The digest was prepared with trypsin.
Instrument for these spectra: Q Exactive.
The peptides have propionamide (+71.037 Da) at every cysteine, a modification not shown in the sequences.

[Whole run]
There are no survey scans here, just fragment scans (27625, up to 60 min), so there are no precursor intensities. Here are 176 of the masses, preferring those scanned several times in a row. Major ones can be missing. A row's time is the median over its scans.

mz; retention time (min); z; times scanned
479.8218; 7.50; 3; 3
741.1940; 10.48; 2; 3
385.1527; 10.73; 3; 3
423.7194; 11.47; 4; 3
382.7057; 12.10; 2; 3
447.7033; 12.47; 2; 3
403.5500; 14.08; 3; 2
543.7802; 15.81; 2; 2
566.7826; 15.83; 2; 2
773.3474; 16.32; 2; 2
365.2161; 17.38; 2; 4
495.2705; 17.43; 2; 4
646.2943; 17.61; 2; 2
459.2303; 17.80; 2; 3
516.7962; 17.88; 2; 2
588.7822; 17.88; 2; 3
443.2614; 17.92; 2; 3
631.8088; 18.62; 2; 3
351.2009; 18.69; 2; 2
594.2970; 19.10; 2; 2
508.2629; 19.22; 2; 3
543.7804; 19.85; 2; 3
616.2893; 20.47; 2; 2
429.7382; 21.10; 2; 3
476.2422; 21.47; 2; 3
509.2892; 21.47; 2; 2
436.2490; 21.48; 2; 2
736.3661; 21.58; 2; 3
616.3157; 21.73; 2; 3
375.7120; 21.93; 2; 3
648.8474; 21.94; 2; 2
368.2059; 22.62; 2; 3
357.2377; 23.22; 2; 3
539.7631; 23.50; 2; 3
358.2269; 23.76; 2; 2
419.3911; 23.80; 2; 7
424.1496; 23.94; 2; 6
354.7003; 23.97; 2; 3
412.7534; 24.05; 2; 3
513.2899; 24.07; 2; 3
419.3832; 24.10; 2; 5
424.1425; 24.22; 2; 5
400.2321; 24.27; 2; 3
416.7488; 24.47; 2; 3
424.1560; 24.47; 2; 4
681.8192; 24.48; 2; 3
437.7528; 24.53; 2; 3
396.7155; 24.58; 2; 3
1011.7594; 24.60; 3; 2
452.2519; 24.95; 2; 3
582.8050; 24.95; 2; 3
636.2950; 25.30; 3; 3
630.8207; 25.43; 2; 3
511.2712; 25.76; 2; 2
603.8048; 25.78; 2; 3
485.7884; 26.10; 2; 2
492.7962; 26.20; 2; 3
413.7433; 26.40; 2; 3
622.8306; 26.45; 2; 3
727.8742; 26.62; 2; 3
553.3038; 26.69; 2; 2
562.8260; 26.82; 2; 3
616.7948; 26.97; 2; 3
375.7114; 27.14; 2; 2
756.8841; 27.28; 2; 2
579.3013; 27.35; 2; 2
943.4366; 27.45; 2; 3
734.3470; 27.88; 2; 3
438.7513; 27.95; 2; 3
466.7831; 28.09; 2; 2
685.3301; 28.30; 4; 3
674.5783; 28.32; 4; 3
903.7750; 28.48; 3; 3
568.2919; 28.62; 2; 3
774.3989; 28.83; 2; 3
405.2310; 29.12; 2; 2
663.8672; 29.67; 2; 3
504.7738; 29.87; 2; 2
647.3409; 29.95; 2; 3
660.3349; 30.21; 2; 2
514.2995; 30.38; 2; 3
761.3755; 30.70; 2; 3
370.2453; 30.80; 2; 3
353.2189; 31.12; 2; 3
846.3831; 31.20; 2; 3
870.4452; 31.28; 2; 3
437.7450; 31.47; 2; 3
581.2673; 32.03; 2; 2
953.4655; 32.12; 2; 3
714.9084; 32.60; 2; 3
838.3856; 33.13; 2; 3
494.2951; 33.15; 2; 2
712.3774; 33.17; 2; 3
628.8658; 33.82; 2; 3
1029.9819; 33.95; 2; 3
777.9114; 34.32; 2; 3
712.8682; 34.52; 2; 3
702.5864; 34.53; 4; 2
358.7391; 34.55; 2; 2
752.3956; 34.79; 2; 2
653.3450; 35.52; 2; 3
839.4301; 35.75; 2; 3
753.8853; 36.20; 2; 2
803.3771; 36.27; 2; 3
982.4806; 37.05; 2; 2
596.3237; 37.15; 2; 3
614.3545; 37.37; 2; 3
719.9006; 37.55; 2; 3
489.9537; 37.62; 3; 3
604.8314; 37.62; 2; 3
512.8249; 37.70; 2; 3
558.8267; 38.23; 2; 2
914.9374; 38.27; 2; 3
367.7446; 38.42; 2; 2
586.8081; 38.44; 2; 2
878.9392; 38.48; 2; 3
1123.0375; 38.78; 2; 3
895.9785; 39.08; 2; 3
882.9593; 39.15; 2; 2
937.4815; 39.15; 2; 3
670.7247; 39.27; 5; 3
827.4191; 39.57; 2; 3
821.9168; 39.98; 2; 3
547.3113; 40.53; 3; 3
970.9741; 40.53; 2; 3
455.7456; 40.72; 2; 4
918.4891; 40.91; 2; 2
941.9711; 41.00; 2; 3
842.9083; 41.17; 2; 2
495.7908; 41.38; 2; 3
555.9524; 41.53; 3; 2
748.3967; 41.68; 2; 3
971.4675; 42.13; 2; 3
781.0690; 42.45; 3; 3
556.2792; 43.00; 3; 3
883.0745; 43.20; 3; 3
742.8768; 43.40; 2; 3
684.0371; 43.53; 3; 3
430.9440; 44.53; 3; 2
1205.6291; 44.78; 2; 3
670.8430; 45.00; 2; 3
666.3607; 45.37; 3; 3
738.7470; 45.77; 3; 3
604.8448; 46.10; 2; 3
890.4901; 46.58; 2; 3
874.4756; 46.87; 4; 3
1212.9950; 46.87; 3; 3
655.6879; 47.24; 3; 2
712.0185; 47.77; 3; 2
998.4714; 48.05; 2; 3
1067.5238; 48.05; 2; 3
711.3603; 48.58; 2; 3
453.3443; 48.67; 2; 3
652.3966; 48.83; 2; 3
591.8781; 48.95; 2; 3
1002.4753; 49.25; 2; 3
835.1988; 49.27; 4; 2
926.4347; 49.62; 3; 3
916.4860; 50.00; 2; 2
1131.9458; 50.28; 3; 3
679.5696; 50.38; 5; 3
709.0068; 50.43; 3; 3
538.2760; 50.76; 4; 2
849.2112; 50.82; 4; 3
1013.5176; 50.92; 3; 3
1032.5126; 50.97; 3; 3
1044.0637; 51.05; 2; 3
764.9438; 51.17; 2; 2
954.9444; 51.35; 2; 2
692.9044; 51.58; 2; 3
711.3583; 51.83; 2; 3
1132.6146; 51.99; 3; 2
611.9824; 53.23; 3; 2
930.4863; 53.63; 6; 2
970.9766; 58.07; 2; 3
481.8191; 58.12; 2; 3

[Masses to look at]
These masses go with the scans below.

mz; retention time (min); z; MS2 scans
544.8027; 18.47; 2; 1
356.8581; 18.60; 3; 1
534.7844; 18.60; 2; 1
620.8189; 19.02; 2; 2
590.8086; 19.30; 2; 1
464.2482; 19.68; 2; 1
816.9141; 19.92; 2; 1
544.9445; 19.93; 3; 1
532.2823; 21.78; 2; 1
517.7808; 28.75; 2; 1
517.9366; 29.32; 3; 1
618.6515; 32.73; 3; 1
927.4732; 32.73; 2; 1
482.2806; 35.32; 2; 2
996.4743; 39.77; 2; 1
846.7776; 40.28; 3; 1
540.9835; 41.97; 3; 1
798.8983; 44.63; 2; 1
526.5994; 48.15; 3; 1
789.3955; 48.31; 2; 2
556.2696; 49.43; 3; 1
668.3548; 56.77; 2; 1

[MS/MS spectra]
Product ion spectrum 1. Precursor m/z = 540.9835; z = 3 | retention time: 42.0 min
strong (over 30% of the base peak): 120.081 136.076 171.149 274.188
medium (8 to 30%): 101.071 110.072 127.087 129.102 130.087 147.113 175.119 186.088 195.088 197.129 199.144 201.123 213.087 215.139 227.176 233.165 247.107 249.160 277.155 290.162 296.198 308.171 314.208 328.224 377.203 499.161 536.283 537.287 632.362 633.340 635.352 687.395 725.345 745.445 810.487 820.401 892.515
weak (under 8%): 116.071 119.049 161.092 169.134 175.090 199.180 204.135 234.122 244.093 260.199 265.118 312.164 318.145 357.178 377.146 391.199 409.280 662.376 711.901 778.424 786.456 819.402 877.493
Likeliest peptide: VVVDIEGVHLNSVLK
Posterior probability: 0.90
Next best: -
Matched peaks:
Imm-H 110.072
y1-H2O 129.102
y1-NH3 130.087
y1 147.113
a2 171.149
b2 199.144
y4-NH3^2 215.139
y2 260.199
y12^2 662.376
y13^2 711.901
y7 810.487
y8-NH3 892.515
Looks chimeric with: HGIPIDADYVFDVR [z=3] - y1 175.119, b2 195.088, y2 274.188, b3 308.171, y4 536.283, b6 633.340, y5 635.352, b8 819.402

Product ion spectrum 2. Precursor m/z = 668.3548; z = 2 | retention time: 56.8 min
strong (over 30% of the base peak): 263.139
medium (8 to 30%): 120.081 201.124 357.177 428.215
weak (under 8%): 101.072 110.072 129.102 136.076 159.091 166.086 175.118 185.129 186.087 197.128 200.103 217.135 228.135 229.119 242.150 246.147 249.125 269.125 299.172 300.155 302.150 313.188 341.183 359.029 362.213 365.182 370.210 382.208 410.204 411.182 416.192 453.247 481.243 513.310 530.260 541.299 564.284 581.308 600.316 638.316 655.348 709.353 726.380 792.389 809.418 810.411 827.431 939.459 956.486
Likeliest peptide: DLQALNATFVPF
Posterior probability: 0.99
Next best: -
Matched peaks:
Imm-Q 101.072
Imm-F 120.081
y1 166.086
int AL 185.129
int NA 186.087
int VP 197.128
int QA 200.103
a2 201.124
int LN 228.135
b2 229.119
int LQ 242.150
int TF 249.125
y2 263.139
int ALN 299.172
int LQA 313.188
b3 357.177
int ALNA 370.210
b4-H2O 410.204
b4 428.215
b5 541.299
b6-NH3 638.316
b6 655.348
b7-NH3 709.353
b7 726.380
b8-H2O 809.418
b8 827.431
b9-H2O 956.486

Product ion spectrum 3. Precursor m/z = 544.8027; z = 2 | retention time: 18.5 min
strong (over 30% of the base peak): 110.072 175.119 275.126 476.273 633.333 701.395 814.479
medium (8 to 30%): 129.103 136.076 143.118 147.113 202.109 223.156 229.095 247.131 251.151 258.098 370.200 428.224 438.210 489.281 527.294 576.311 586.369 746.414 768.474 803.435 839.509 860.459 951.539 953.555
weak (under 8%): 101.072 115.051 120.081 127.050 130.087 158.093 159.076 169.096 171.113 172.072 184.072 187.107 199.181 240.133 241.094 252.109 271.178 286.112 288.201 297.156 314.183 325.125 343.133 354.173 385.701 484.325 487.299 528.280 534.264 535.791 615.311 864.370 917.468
Likeliest peptide: HHIDVAQIR
Posterior probability: 0.99
Next best: -
Matched peaks:
Imm-Q 101.072
Imm-H 110.072
int VA-CO 143.118
y1-NH3 158.093
int VA 171.113
y1 175.119
int HI-CO 223.156
a2 247.131
int HI 251.151
y2-NH3 271.178
b2 275.126
y2 288.201
b3-H2O 370.200
y8^2 476.273
y4 487.299
y5 586.369
y6 701.395
y7 814.479
y8 951.539

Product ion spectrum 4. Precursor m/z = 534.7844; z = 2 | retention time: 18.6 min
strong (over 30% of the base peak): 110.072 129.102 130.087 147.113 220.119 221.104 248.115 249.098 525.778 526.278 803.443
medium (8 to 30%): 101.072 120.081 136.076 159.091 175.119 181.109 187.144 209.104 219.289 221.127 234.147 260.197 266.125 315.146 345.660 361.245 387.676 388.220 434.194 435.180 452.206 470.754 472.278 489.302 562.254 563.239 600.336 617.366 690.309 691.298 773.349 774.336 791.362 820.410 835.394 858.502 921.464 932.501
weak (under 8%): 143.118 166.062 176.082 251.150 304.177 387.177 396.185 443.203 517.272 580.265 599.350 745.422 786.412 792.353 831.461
Likeliest peptide: QHWQQTLK
Posterior probability: 0.99
Next best: -
Matched peaks:
a1 101.072
Imm-H 110.072
y1-H2O 129.102
y1-NH3 130.087
y1 147.113
Imm-W 159.091
b2-H2O 248.115
b2-NH3 249.098
y2 260.197
b2 266.125
int WQ 315.146
b5-H2O^2 345.660
y3 361.245
b6-H2O^2 396.185
b3-H2O 434.194
b3-NH3 435.180
int WQQ 443.203
b3 452.206
y7^2 470.754
y4-NH3 472.278
y4 489.302
precursor-H2O^2 525.778
precursor-H2O^2 iso1 526.278
b4-H2O 562.254
b4-NH3 563.239
b4 580.265
y5-H2O 599.350
y5-NH3 600.336
y5 617.366
b5-H2O 690.309
b5-NH3 691.298
y6-NH3 786.412
b6-H2O 791.362
y6 803.443

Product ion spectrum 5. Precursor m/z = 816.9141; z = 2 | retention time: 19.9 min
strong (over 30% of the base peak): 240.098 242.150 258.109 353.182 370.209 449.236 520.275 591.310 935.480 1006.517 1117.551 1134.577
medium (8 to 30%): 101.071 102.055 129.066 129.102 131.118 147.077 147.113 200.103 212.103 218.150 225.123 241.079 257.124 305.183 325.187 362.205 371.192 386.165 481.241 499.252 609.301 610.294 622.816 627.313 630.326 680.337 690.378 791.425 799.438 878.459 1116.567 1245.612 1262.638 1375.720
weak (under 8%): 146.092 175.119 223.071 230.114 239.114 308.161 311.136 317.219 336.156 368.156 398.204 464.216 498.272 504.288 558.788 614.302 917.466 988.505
Likeliest peptide: EQLQQAGSTVAASGSAK
Posterior probability: 0.99
Next best: -
Matched peaks:
Imm-Q 101.071
a1 102.055
int AG 129.066
y1-H2O 129.102
y1 147.113
int QA 200.103
y2 218.150
a2 230.114
b2-H2O 240.098
b2-NH3 241.079
int QL 242.150
int QQ 257.124
b2 258.109
y3 305.183
b3-H2O 353.182
y4 362.205
int QLQ 370.209
b3 371.192
y5 449.236
b4-H2O 481.241
b4 499.252
y6 520.275
y13-H2O^2 558.788
y7 591.310
b5-H2O 609.301
y14-H2O^2 622.816
b5 627.313
b6-H2O 680.337
y8 690.378
y9 791.425
y10 878.459
y11-H2O 917.466
y11 935.480
y12-H2O 988.505
y12 1006.517
y13-H2O 1116.567
y13-NH3 1117.551
y13 1134.577
y14-NH3 1245.612
y14 1262.638
y15 1375.720

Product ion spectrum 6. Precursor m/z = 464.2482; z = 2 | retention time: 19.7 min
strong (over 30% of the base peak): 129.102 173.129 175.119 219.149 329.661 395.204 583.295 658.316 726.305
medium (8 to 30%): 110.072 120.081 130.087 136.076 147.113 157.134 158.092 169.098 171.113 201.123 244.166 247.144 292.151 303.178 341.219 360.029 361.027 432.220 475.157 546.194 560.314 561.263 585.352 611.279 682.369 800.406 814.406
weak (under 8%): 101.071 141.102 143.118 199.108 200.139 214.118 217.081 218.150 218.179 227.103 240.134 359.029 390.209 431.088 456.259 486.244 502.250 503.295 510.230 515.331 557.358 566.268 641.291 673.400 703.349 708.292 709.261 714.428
Likeliest peptide: IGVPEEQR
Posterior probability: 0.99
Next best: -
Matched peaks:
Imm-Q 101.071
a2 143.118
y1-NH3 158.092
b2 171.113
y1 175.119
y2 303.178
y5^2 329.661
y3 432.220
y4 561.263
y5-NH3 641.291
y5 658.316
y7 814.406

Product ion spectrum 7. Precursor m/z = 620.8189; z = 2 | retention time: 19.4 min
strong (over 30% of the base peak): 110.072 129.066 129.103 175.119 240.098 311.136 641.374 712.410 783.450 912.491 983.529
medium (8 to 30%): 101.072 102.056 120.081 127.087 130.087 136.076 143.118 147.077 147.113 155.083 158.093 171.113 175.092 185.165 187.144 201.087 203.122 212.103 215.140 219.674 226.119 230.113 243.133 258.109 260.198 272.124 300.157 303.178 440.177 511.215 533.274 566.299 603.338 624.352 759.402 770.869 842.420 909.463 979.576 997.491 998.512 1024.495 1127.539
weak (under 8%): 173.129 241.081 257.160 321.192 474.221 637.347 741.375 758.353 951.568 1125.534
Likeliest peptide: EQAEAAPQLQR
Posterior probability: 0.99
Next best: -
Matched peaks:
Imm-Q 101.072
a1 102.056
y1-NH3 158.093
y1 175.119
int AE 201.087
int PQ 226.119
a2 230.113
b2-H2O 240.098
b2-NH3 241.081
b2 258.109
int AEA 272.124
y2 303.178
b3-H2O 311.136
y5^2 321.192
b4-H2O 440.177
b5-H2O 511.215
y5-NH3 624.352
y5 641.374
y6 712.410
y7 783.450
y8 912.491
y9 983.529

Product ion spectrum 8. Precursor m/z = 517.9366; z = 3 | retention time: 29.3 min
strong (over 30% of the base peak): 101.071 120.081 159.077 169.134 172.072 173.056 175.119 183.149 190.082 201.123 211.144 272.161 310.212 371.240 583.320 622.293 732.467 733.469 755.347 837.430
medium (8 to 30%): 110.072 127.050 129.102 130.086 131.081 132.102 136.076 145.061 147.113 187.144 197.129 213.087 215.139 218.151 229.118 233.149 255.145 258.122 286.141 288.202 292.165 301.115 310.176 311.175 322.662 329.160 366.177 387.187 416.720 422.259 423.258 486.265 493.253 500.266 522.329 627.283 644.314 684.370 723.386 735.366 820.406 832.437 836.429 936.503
Likeliest peptide: LDHFNQITPDVPR
Posterior probability: 0.99
Next best: -
Matched peaks:
Imm-Q 101.071
Imm-H 110.072
Imm-F 120.081
y1 175.119
a2 201.123
b2 229.118
y2-NH3 255.145
y5^2 292.165
b3 366.177
y3 371.240
y4 486.265
y5 583.320
b5 627.283
y6 684.370
b6 755.347

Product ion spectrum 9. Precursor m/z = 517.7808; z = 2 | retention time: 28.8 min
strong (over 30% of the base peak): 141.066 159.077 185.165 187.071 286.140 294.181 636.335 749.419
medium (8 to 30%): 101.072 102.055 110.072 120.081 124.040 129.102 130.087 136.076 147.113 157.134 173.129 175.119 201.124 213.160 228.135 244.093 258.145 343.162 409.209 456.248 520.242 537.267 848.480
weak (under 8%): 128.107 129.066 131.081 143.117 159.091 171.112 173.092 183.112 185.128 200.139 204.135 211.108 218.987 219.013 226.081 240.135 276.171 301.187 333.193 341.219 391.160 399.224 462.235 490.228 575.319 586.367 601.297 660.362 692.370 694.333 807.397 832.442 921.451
Likeliest peptide: GEVIVQDFK
Posterior probability: 0.99
Next best: -
Matched peaks:
Imm-Q 101.072
Imm-E 102.055
Imm-F 120.081
y1-H2O 129.102
y1-NH3 130.087
y1 147.113
a2 159.077
int VI-CO 185.165
b2 187.071
int VQ-CO 200.139
int VI 213.160
int VQ 228.135
int QD 244.093
a3 258.145
y2-H2O 276.171
b3 286.140
y2 294.181
int IVQ 341.219
int VQD 343.162
int QDF 391.160
b4 399.224
y3 409.209
int IVQD 456.248
int VQDF 490.228
y4-NH3 520.242
y4 537.267
y5 636.335
y6 749.419
y7 848.480

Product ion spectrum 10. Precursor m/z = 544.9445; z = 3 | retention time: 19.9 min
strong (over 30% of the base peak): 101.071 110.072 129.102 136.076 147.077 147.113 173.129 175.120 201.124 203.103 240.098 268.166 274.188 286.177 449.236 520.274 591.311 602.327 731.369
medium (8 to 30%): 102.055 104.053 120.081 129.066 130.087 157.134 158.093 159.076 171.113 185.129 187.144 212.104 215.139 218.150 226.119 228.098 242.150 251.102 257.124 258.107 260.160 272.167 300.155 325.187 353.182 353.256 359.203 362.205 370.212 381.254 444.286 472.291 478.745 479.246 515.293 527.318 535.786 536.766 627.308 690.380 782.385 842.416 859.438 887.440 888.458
The same neutral mass as scan 5, at another charge and at about the same time. Shared peaks include scan 5's b5, y1, y2, y4, y5, y6, y7 and y8.
Likeliest peptide: EQLQQAGSTVAASGSAK
Posterior probability: 0.99
Next best: -
Matched peaks:
Imm-Q 101.071
a1 102.055
y1-H2O 129.102
y1-NH3 130.087
y1 147.113
y2-NH3 201.124
y2 218.150
b2-H2O 240.098
int VAA 242.150
int QAG 257.124
b2 258.107
b3-H2O 353.182
y4 362.205
int QLQ 370.212
y5 449.236
y6 520.274
y7 591.311
b5 627.308
y8 690.380

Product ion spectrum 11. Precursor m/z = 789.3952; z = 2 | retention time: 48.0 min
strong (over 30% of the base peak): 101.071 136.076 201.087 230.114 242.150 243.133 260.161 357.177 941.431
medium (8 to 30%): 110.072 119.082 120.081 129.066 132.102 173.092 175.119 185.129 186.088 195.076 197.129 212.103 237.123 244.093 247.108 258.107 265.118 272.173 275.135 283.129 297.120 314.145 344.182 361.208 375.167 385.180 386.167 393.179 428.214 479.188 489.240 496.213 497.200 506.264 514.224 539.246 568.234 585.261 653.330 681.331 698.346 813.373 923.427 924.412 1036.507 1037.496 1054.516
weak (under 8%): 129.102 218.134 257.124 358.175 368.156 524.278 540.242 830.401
Likeliest peptide: AEGQQALDQLYTQL
Posterior probability: 0.99
Next best: -
Matched peaks:
Imm-Q 101.071
y1 132.102
Imm-Y 136.076
a2 173.092
int AL 185.129
int GQ 186.088
b2 201.087
a3 230.114
int YT-CO 237.123
y2-H2O 242.150
y2-NH3 243.133
int DQ 244.093
int YT-H2O 247.108
int QQ 257.124
b3 258.107
y2 260.161
int YT 265.118
int GQQ 314.145
y3-NH3 344.182
int LDQ 357.177
a4 358.175
y3 361.208
b4-H2O 368.156
int YTQ-H2O 375.167
int GQQA 385.180
b4 386.167
int YTQ 393.179
int QALD 428.214
b5-H2O 496.213
b5-NH3 497.200
y4-H2O 506.264
b5 514.224
y4 524.278
b6-NH3 568.234
b6 585.261
b7 698.346
b8 813.373
b9-H2O 923.427
b9-NH3 924.412
b9 941.431
b10-H2O 1036.507
b10-NH3 1037.496
b10 1054.516

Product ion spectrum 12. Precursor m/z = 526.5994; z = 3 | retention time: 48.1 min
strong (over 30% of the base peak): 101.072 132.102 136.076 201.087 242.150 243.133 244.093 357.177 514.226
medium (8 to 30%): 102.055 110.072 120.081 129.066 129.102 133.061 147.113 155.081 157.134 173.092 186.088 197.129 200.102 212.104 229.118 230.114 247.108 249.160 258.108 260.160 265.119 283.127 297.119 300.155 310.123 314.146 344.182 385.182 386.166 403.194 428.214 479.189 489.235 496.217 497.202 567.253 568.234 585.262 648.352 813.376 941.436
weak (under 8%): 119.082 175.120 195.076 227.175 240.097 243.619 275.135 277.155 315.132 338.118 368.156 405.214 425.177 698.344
Same neutral mass as scan 11, in a different charge state and at about the same time. The peaks in common include scan 11's b4, b5, b6, b7, b8, b9, y1 and y2.
Likeliest peptide: AEGQQALDQLYTQL
Posterior probability: 0.99
Next best: -
Matched peaks:
Imm-Q 101.072
Imm-E 102.055
y1 132.102
Imm-Y 136.076
a2 173.092
int GQ 186.088
int QA 200.102
b2 201.087
int LD 229.118
a3 230.114
b3-H2O 240.097
y2-H2O 242.150
y2-NH3 243.133
int DQ 244.093
int YT-H2O 247.108
int LY-CO 249.160
b3 258.108
y2 260.160
int YT 265.119
int LY 277.155
int EGQ-H2O 297.119
int ALD 300.155
int GQQ 314.146
int EGQ 315.132
y3-NH3 344.182
int LDQ 357.177
b4-H2O 368.156
int GQQA 385.182
b4 386.166
int QLY 405.214
int QALD 428.214
b5-H2O 496.217
b5-NH3 497.202
b5 514.226
b6-H2O 567.253
b6-NH3 568.234
b6 585.262
b7 698.344
b8 813.376
b9 941.436

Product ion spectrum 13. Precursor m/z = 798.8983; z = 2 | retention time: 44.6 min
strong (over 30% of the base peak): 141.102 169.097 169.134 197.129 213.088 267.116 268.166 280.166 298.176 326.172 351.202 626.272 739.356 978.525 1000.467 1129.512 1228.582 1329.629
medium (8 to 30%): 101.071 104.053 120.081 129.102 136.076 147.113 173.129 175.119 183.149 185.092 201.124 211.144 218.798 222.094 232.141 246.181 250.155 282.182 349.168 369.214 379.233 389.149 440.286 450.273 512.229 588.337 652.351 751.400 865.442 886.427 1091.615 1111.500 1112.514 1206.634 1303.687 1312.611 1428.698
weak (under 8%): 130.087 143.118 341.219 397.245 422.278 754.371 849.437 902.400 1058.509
Likeliest peptide: APVTVENFLNYCR
Posterior probability: 0.99
Next best: -
Matched peaks:
Imm-F 120.081
Imm-Y 136.076
a2 141.102
b2 169.097
int PV-CO 169.134
int VT-CO 173.129
y1 175.119
int PV 197.129
int VT 201.124
b3-H2O 250.155
b3 268.166
int PVT-H2O 280.166
int PVT 298.176
a4 341.219
y2 349.168
b4-H2O 351.202
b4 369.214
int PVTV 397.245
b5-H2O 450.273
y3 512.229
y4 626.272
y5 739.356
y12-H2O^2 754.371
y6 886.427
y7 1000.467
y8-H2O 1111.500
y8 1129.512
y9 1228.582
y10-NH3 1312.611
y10 1329.629
y11 1428.698

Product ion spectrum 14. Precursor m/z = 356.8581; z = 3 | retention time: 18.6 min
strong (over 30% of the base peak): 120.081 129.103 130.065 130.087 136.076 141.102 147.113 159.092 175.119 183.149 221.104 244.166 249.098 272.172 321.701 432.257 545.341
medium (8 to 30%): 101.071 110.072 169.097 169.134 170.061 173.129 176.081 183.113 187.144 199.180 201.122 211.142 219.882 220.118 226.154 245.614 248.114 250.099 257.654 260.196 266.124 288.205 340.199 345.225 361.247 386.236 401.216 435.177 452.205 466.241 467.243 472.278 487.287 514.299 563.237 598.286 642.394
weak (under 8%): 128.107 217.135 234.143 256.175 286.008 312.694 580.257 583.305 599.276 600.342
The same neutral mass as scan 4, at another charge and at about the same time. Shared peaks include that scan's b2, b3, b4, y1, y2 and y3.
Likeliest peptide: QHWQQTLK
Posterior probability: 0.99
Next best: -
Matched peaks:
a1 101.071
Imm-H 110.072
y1-H2O 129.103
y1-NH3 130.087
y1 147.113
Imm-W 159.092
b2-H2O 248.114
b2-NH3 249.098
y2 260.196
b2 266.124
y3 361.247
b3-NH3 435.177
b3 452.205
y4-NH3 472.278
b4-NH3 563.237
b4 580.257
y5-NH3 600.342

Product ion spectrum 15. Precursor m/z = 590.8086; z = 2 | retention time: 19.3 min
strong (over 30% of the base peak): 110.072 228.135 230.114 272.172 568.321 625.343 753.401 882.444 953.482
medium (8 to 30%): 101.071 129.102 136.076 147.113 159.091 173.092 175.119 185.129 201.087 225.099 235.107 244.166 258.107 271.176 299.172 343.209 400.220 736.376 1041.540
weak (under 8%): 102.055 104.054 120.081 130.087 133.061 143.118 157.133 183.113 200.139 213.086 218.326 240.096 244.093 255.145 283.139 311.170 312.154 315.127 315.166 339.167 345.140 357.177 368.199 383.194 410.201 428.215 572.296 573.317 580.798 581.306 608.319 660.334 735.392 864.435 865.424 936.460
Likeliest peptide: GGLAEQGPQAPR
Posterior probability: 0.99
Next best: -
Matched peaks:
Imm-Q 101.071
Imm-E 102.055
int LA-CO 157.133
int AE-CO 173.092
y1 175.119
int LA 185.129
a3 200.139
int AE 201.087
b3 228.135
int EQ-CO 230.114
int EQ-H2O 240.096
y2-NH3 255.145
int EQ 258.107
a4 271.176
y2 272.172
int QGP 283.139
b4 299.172
y3 343.209
a5 400.220
b5-H2O 410.201
b5 428.215
y5 568.321
y6-NH3 608.319
y6 625.343
y7-NH3 736.376
y7 753.401
y8-H2O 864.435
y8-NH3 865.424
y8 882.444
y9-NH3 936.460
y9 953.482

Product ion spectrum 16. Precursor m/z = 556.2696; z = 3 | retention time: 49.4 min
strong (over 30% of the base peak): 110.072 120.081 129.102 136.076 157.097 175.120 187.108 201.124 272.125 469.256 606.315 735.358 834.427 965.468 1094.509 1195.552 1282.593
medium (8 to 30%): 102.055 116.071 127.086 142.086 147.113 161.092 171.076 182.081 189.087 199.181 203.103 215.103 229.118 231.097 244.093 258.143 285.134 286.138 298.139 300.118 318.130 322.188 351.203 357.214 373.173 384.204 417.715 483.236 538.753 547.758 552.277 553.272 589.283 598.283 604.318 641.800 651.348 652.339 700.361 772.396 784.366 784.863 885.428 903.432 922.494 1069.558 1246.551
Likeliest peptide: VGDLSTEMVEHFFR
Posterior probability: 0.99
Next best: -
Matched peaks:
Imm-E 102.055
Imm-H 110.072
Imm-F 120.081
a2 129.102
b2 157.097
int ST-CO 161.092
int ST-H2O 171.076
y1 175.120
int ST 189.087
int LS 201.124
int TE-CO 203.103
int DL 229.118
int TE 231.097
b3 272.125
int HF 285.134
int GDL 286.138
int STE-H2O 300.118
int STE 318.130
y2 322.188
int GDLS 373.173
y6^2 417.715
y3 469.256
y7^2 483.236
y8-H2O^2 538.753
y8^2 547.758
y4-NH3 589.283
y9^2 598.283
y4 606.315
y10^2 641.800
y5 735.358
y13^2 784.366
y13^2 iso1 784.863
y6 834.427
y7 965.468
y8 1094.509
y9 1195.552
y10 1282.593
Looks chimeric with: DVFVHFSAIVSNGFK [z=3] - y1 147.113, b2 215.103, y3 351.203, y5 552.277, y6 651.348, b8 903.432, y9 922.494

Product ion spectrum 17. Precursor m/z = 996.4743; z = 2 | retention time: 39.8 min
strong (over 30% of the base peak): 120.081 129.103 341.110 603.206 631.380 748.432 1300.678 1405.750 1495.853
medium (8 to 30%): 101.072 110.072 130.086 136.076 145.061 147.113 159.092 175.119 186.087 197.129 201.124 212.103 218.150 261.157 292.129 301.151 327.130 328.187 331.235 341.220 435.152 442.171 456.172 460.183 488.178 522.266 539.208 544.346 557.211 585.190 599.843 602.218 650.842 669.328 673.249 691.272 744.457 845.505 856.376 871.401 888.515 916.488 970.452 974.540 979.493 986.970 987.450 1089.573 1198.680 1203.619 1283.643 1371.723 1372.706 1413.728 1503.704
Likeliest peptide: QGN(deam)GFDAPNDETISNVLAK with an M+1 precursor
Posterior probability: 0.90
Next best: -
Matched peaks:
a1 101.072
Imm-F 120.081
y1-H2O 129.103
y1-NH3 130.086
y1 147.113
b2 186.087
y2-NH3 201.124
int PN 212.103
y2 218.150
int SNV 301.151
int PND 327.130
y3 331.235
b4-NH3 341.110
int N(deam)GFD 435.152
int PNDE 456.172
b5-NH3 488.178
y5 544.346
b6-H2O 602.218
b6-NH3 603.206
y6 631.380
y12^2 650.842
b7-H2O 673.249
b7 691.272
y7 744.457
y8 845.505
y9 974.540
precursor-H2O^2 986.970
precursor-NH3^2 987.450
y10 1089.573
y11 1203.619
y12-NH3 1283.643
y12 1300.678
y13 1371.723

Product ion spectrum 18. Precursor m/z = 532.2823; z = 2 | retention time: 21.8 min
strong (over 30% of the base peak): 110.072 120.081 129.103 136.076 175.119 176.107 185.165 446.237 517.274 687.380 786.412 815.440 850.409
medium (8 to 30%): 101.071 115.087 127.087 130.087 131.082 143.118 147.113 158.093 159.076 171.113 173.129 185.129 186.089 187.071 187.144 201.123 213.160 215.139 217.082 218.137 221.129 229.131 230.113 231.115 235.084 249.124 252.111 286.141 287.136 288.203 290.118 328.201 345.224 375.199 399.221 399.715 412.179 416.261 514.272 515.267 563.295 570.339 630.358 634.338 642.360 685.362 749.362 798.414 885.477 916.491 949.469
Likeliest peptide: IVTDAM(ox)GALR with an M+1 precursor
Posterior probability: 0.90
Next best: -
Matched peaks:
y1-NH3 158.093
y1 175.119
a2 185.165
b2 213.160
y2 288.203
y4 416.261
y5 563.295
y6-CH4SO 570.339
y6 634.338
y7-CH4SO 685.362
y7 749.362
y8-CH4SO 786.412
y8 850.409
y9-CH4SO 885.477
y9 949.469

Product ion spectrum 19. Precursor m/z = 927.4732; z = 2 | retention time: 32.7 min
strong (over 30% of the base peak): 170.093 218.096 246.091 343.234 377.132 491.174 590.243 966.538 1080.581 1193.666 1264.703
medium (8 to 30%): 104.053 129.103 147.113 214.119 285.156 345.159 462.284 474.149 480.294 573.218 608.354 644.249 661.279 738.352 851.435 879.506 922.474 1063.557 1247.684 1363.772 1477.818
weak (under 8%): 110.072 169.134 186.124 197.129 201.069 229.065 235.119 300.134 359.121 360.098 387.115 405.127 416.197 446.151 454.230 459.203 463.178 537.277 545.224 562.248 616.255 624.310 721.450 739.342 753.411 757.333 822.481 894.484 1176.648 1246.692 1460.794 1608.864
Likeliest peptide: NMMNVALNSGTLQHPVK
Posterior probability: 0.99
Next best: -
Matched peaks:
Imm-M 104.053
Imm-H 110.072
y1-H2O 129.103
y1 147.113
int PV-CO 169.134
int NV-CO 186.124
int PV 197.129
int NV 214.119
a2 218.096
b2-NH3 229.065
int HP 235.119
b2 246.091
int NVA 285.156
y3 343.234
int MNV 345.159
b3-H2O 359.121
b3 377.132
int MNVA 416.197
y4-H2O 462.284
a4 463.178
b4-NH3 474.149
y4 480.294
b4 491.174
a5 562.248
b5-NH3 573.218
b5 590.243
y5 608.354
b6-NH3 644.249
b6 661.279
b7-NH3 757.333
y7 822.481
y8 879.506
y9 966.538
y10-NH3 1063.557
y10 1080.581
y11-NH3 1176.648
y11 1193.666
y12-H2O 1246.692
y12-NH3 1247.684
y12 1264.703
y13 1363.772
y14-NH3 1460.794
y14 1477.818
y15 1608.864

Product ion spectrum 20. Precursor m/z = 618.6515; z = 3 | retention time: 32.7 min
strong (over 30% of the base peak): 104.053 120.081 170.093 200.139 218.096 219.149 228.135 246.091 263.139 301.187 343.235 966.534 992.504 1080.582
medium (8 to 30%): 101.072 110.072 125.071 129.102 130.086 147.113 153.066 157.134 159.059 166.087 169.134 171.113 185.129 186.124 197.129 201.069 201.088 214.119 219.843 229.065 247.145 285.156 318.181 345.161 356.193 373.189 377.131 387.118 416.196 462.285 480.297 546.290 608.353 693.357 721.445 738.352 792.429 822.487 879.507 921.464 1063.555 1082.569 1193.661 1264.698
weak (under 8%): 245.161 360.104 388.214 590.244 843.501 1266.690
The same neutral mass as scan 19, in a different charge state and at about the same time. The peaks in common include that scan's y4, y5, y7, y8, y9, y10, y11 and y12.
Likeliest peptide: NMMNVALNSGTLQHPVK
Posterior probability: 0.99
Next best: -
Matched peaks:
Imm-Q 101.072
Imm-M 104.053
Imm-H 110.072
y1-H2O 129.102
y1-NH3 130.086
y1 147.113
a2 218.096
b2-NH3 229.065
b2 246.091
int NVA 285.156
y3 343.235
int MNV 345.161
b3-NH3 360.104
b3 377.131
int MNVA 416.196
y4-H2O 462.285
y4 480.297
b5 590.244
y5 608.353
y6 721.445
y7 822.487
y8 879.507
y9 966.534
y10-NH3 1063.555
y10 1080.582
y11 1193.661
y12 1264.698

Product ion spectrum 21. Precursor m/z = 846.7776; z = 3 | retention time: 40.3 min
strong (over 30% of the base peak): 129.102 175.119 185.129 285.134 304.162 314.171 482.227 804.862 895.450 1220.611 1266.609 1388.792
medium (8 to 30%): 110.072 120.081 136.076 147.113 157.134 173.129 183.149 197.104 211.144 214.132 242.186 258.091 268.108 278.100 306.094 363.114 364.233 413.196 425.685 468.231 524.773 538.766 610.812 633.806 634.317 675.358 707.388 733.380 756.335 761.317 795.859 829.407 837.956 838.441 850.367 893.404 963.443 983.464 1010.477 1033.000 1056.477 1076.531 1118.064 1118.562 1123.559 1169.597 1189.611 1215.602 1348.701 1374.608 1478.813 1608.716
Likeliest peptide: FHQQHGDIILKPLDGMGGASIFR with an M+1 precursor
Posterior probability: 0.99
Next best: -
Matched peaks:
Imm-H 110.072
Imm-F 120.081
y1 175.119
b2 285.134
b3 413.196
b7^2 425.685
b8^2 482.227
b9^2 538.766
y12^2 610.812
y7 707.388
b7 850.367
y9 895.450
b8 963.443
y10 1010.477
b9 1076.531
y11 1123.559
b10 1189.611
y12 1220.611
y13 1348.701

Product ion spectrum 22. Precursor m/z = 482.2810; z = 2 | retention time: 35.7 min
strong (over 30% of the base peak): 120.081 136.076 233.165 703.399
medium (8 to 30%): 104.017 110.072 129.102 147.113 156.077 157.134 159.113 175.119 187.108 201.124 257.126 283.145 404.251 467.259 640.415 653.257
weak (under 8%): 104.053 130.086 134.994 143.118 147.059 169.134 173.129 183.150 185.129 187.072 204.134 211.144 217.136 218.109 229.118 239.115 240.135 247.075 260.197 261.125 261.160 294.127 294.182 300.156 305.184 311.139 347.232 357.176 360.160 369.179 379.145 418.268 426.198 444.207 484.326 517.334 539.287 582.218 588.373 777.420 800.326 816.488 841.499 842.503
Likeliest peptide: FIDALGSIK
Posterior probability: 0.99
Next best: -
Matched peaks:
Imm-F 120.081
y1-H2O 129.102
y1-NH3 130.086
y1 147.113
a2 233.165
y2 260.197
b2 261.160
int IDA 300.156
y3 347.232
int DALG 357.176
y4 404.251
y5 517.334
y6 588.373
y7 703.399
y8 816.488

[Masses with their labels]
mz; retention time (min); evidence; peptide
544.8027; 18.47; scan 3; HHIDVAQIR
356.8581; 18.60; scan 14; QHWQQTLK
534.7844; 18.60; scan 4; QHWQQTLK
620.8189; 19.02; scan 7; EQAEAAPQLQR
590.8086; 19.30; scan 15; GGLAEQGPQAPR
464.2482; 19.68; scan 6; IGVPEEQR
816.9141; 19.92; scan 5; EQLQQAGSTVAASGSAK
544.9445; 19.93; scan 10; EQLQQAGSTVAASGSAK
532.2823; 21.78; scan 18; IVTDAM(ox)GALR with an M+1 precursor
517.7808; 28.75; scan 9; GEVIVQDFK
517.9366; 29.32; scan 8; LDHFNQITPDVPR
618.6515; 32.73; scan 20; NMMNVALNSGTLQHPVK
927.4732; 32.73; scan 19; NMMNVALNSGTLQHPVK
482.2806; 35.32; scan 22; FIDALGSIK
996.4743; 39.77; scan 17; QGN(deam)GFDAPNDETISNVLAK with an M+1 precursor
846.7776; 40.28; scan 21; FHQQHGDIILKPLDGMGGASIFR with an M+1 precursor
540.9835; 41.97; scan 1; VVVDIEGVHLNSVLK
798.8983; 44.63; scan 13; APVTVENFLNYCR
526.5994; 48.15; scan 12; AEGQQALDQLYTQL
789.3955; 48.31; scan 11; AEGQQALDQLYTQL
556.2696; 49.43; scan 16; VGDLSTEMVEHFFR
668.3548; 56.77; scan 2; DLQALNATFVPF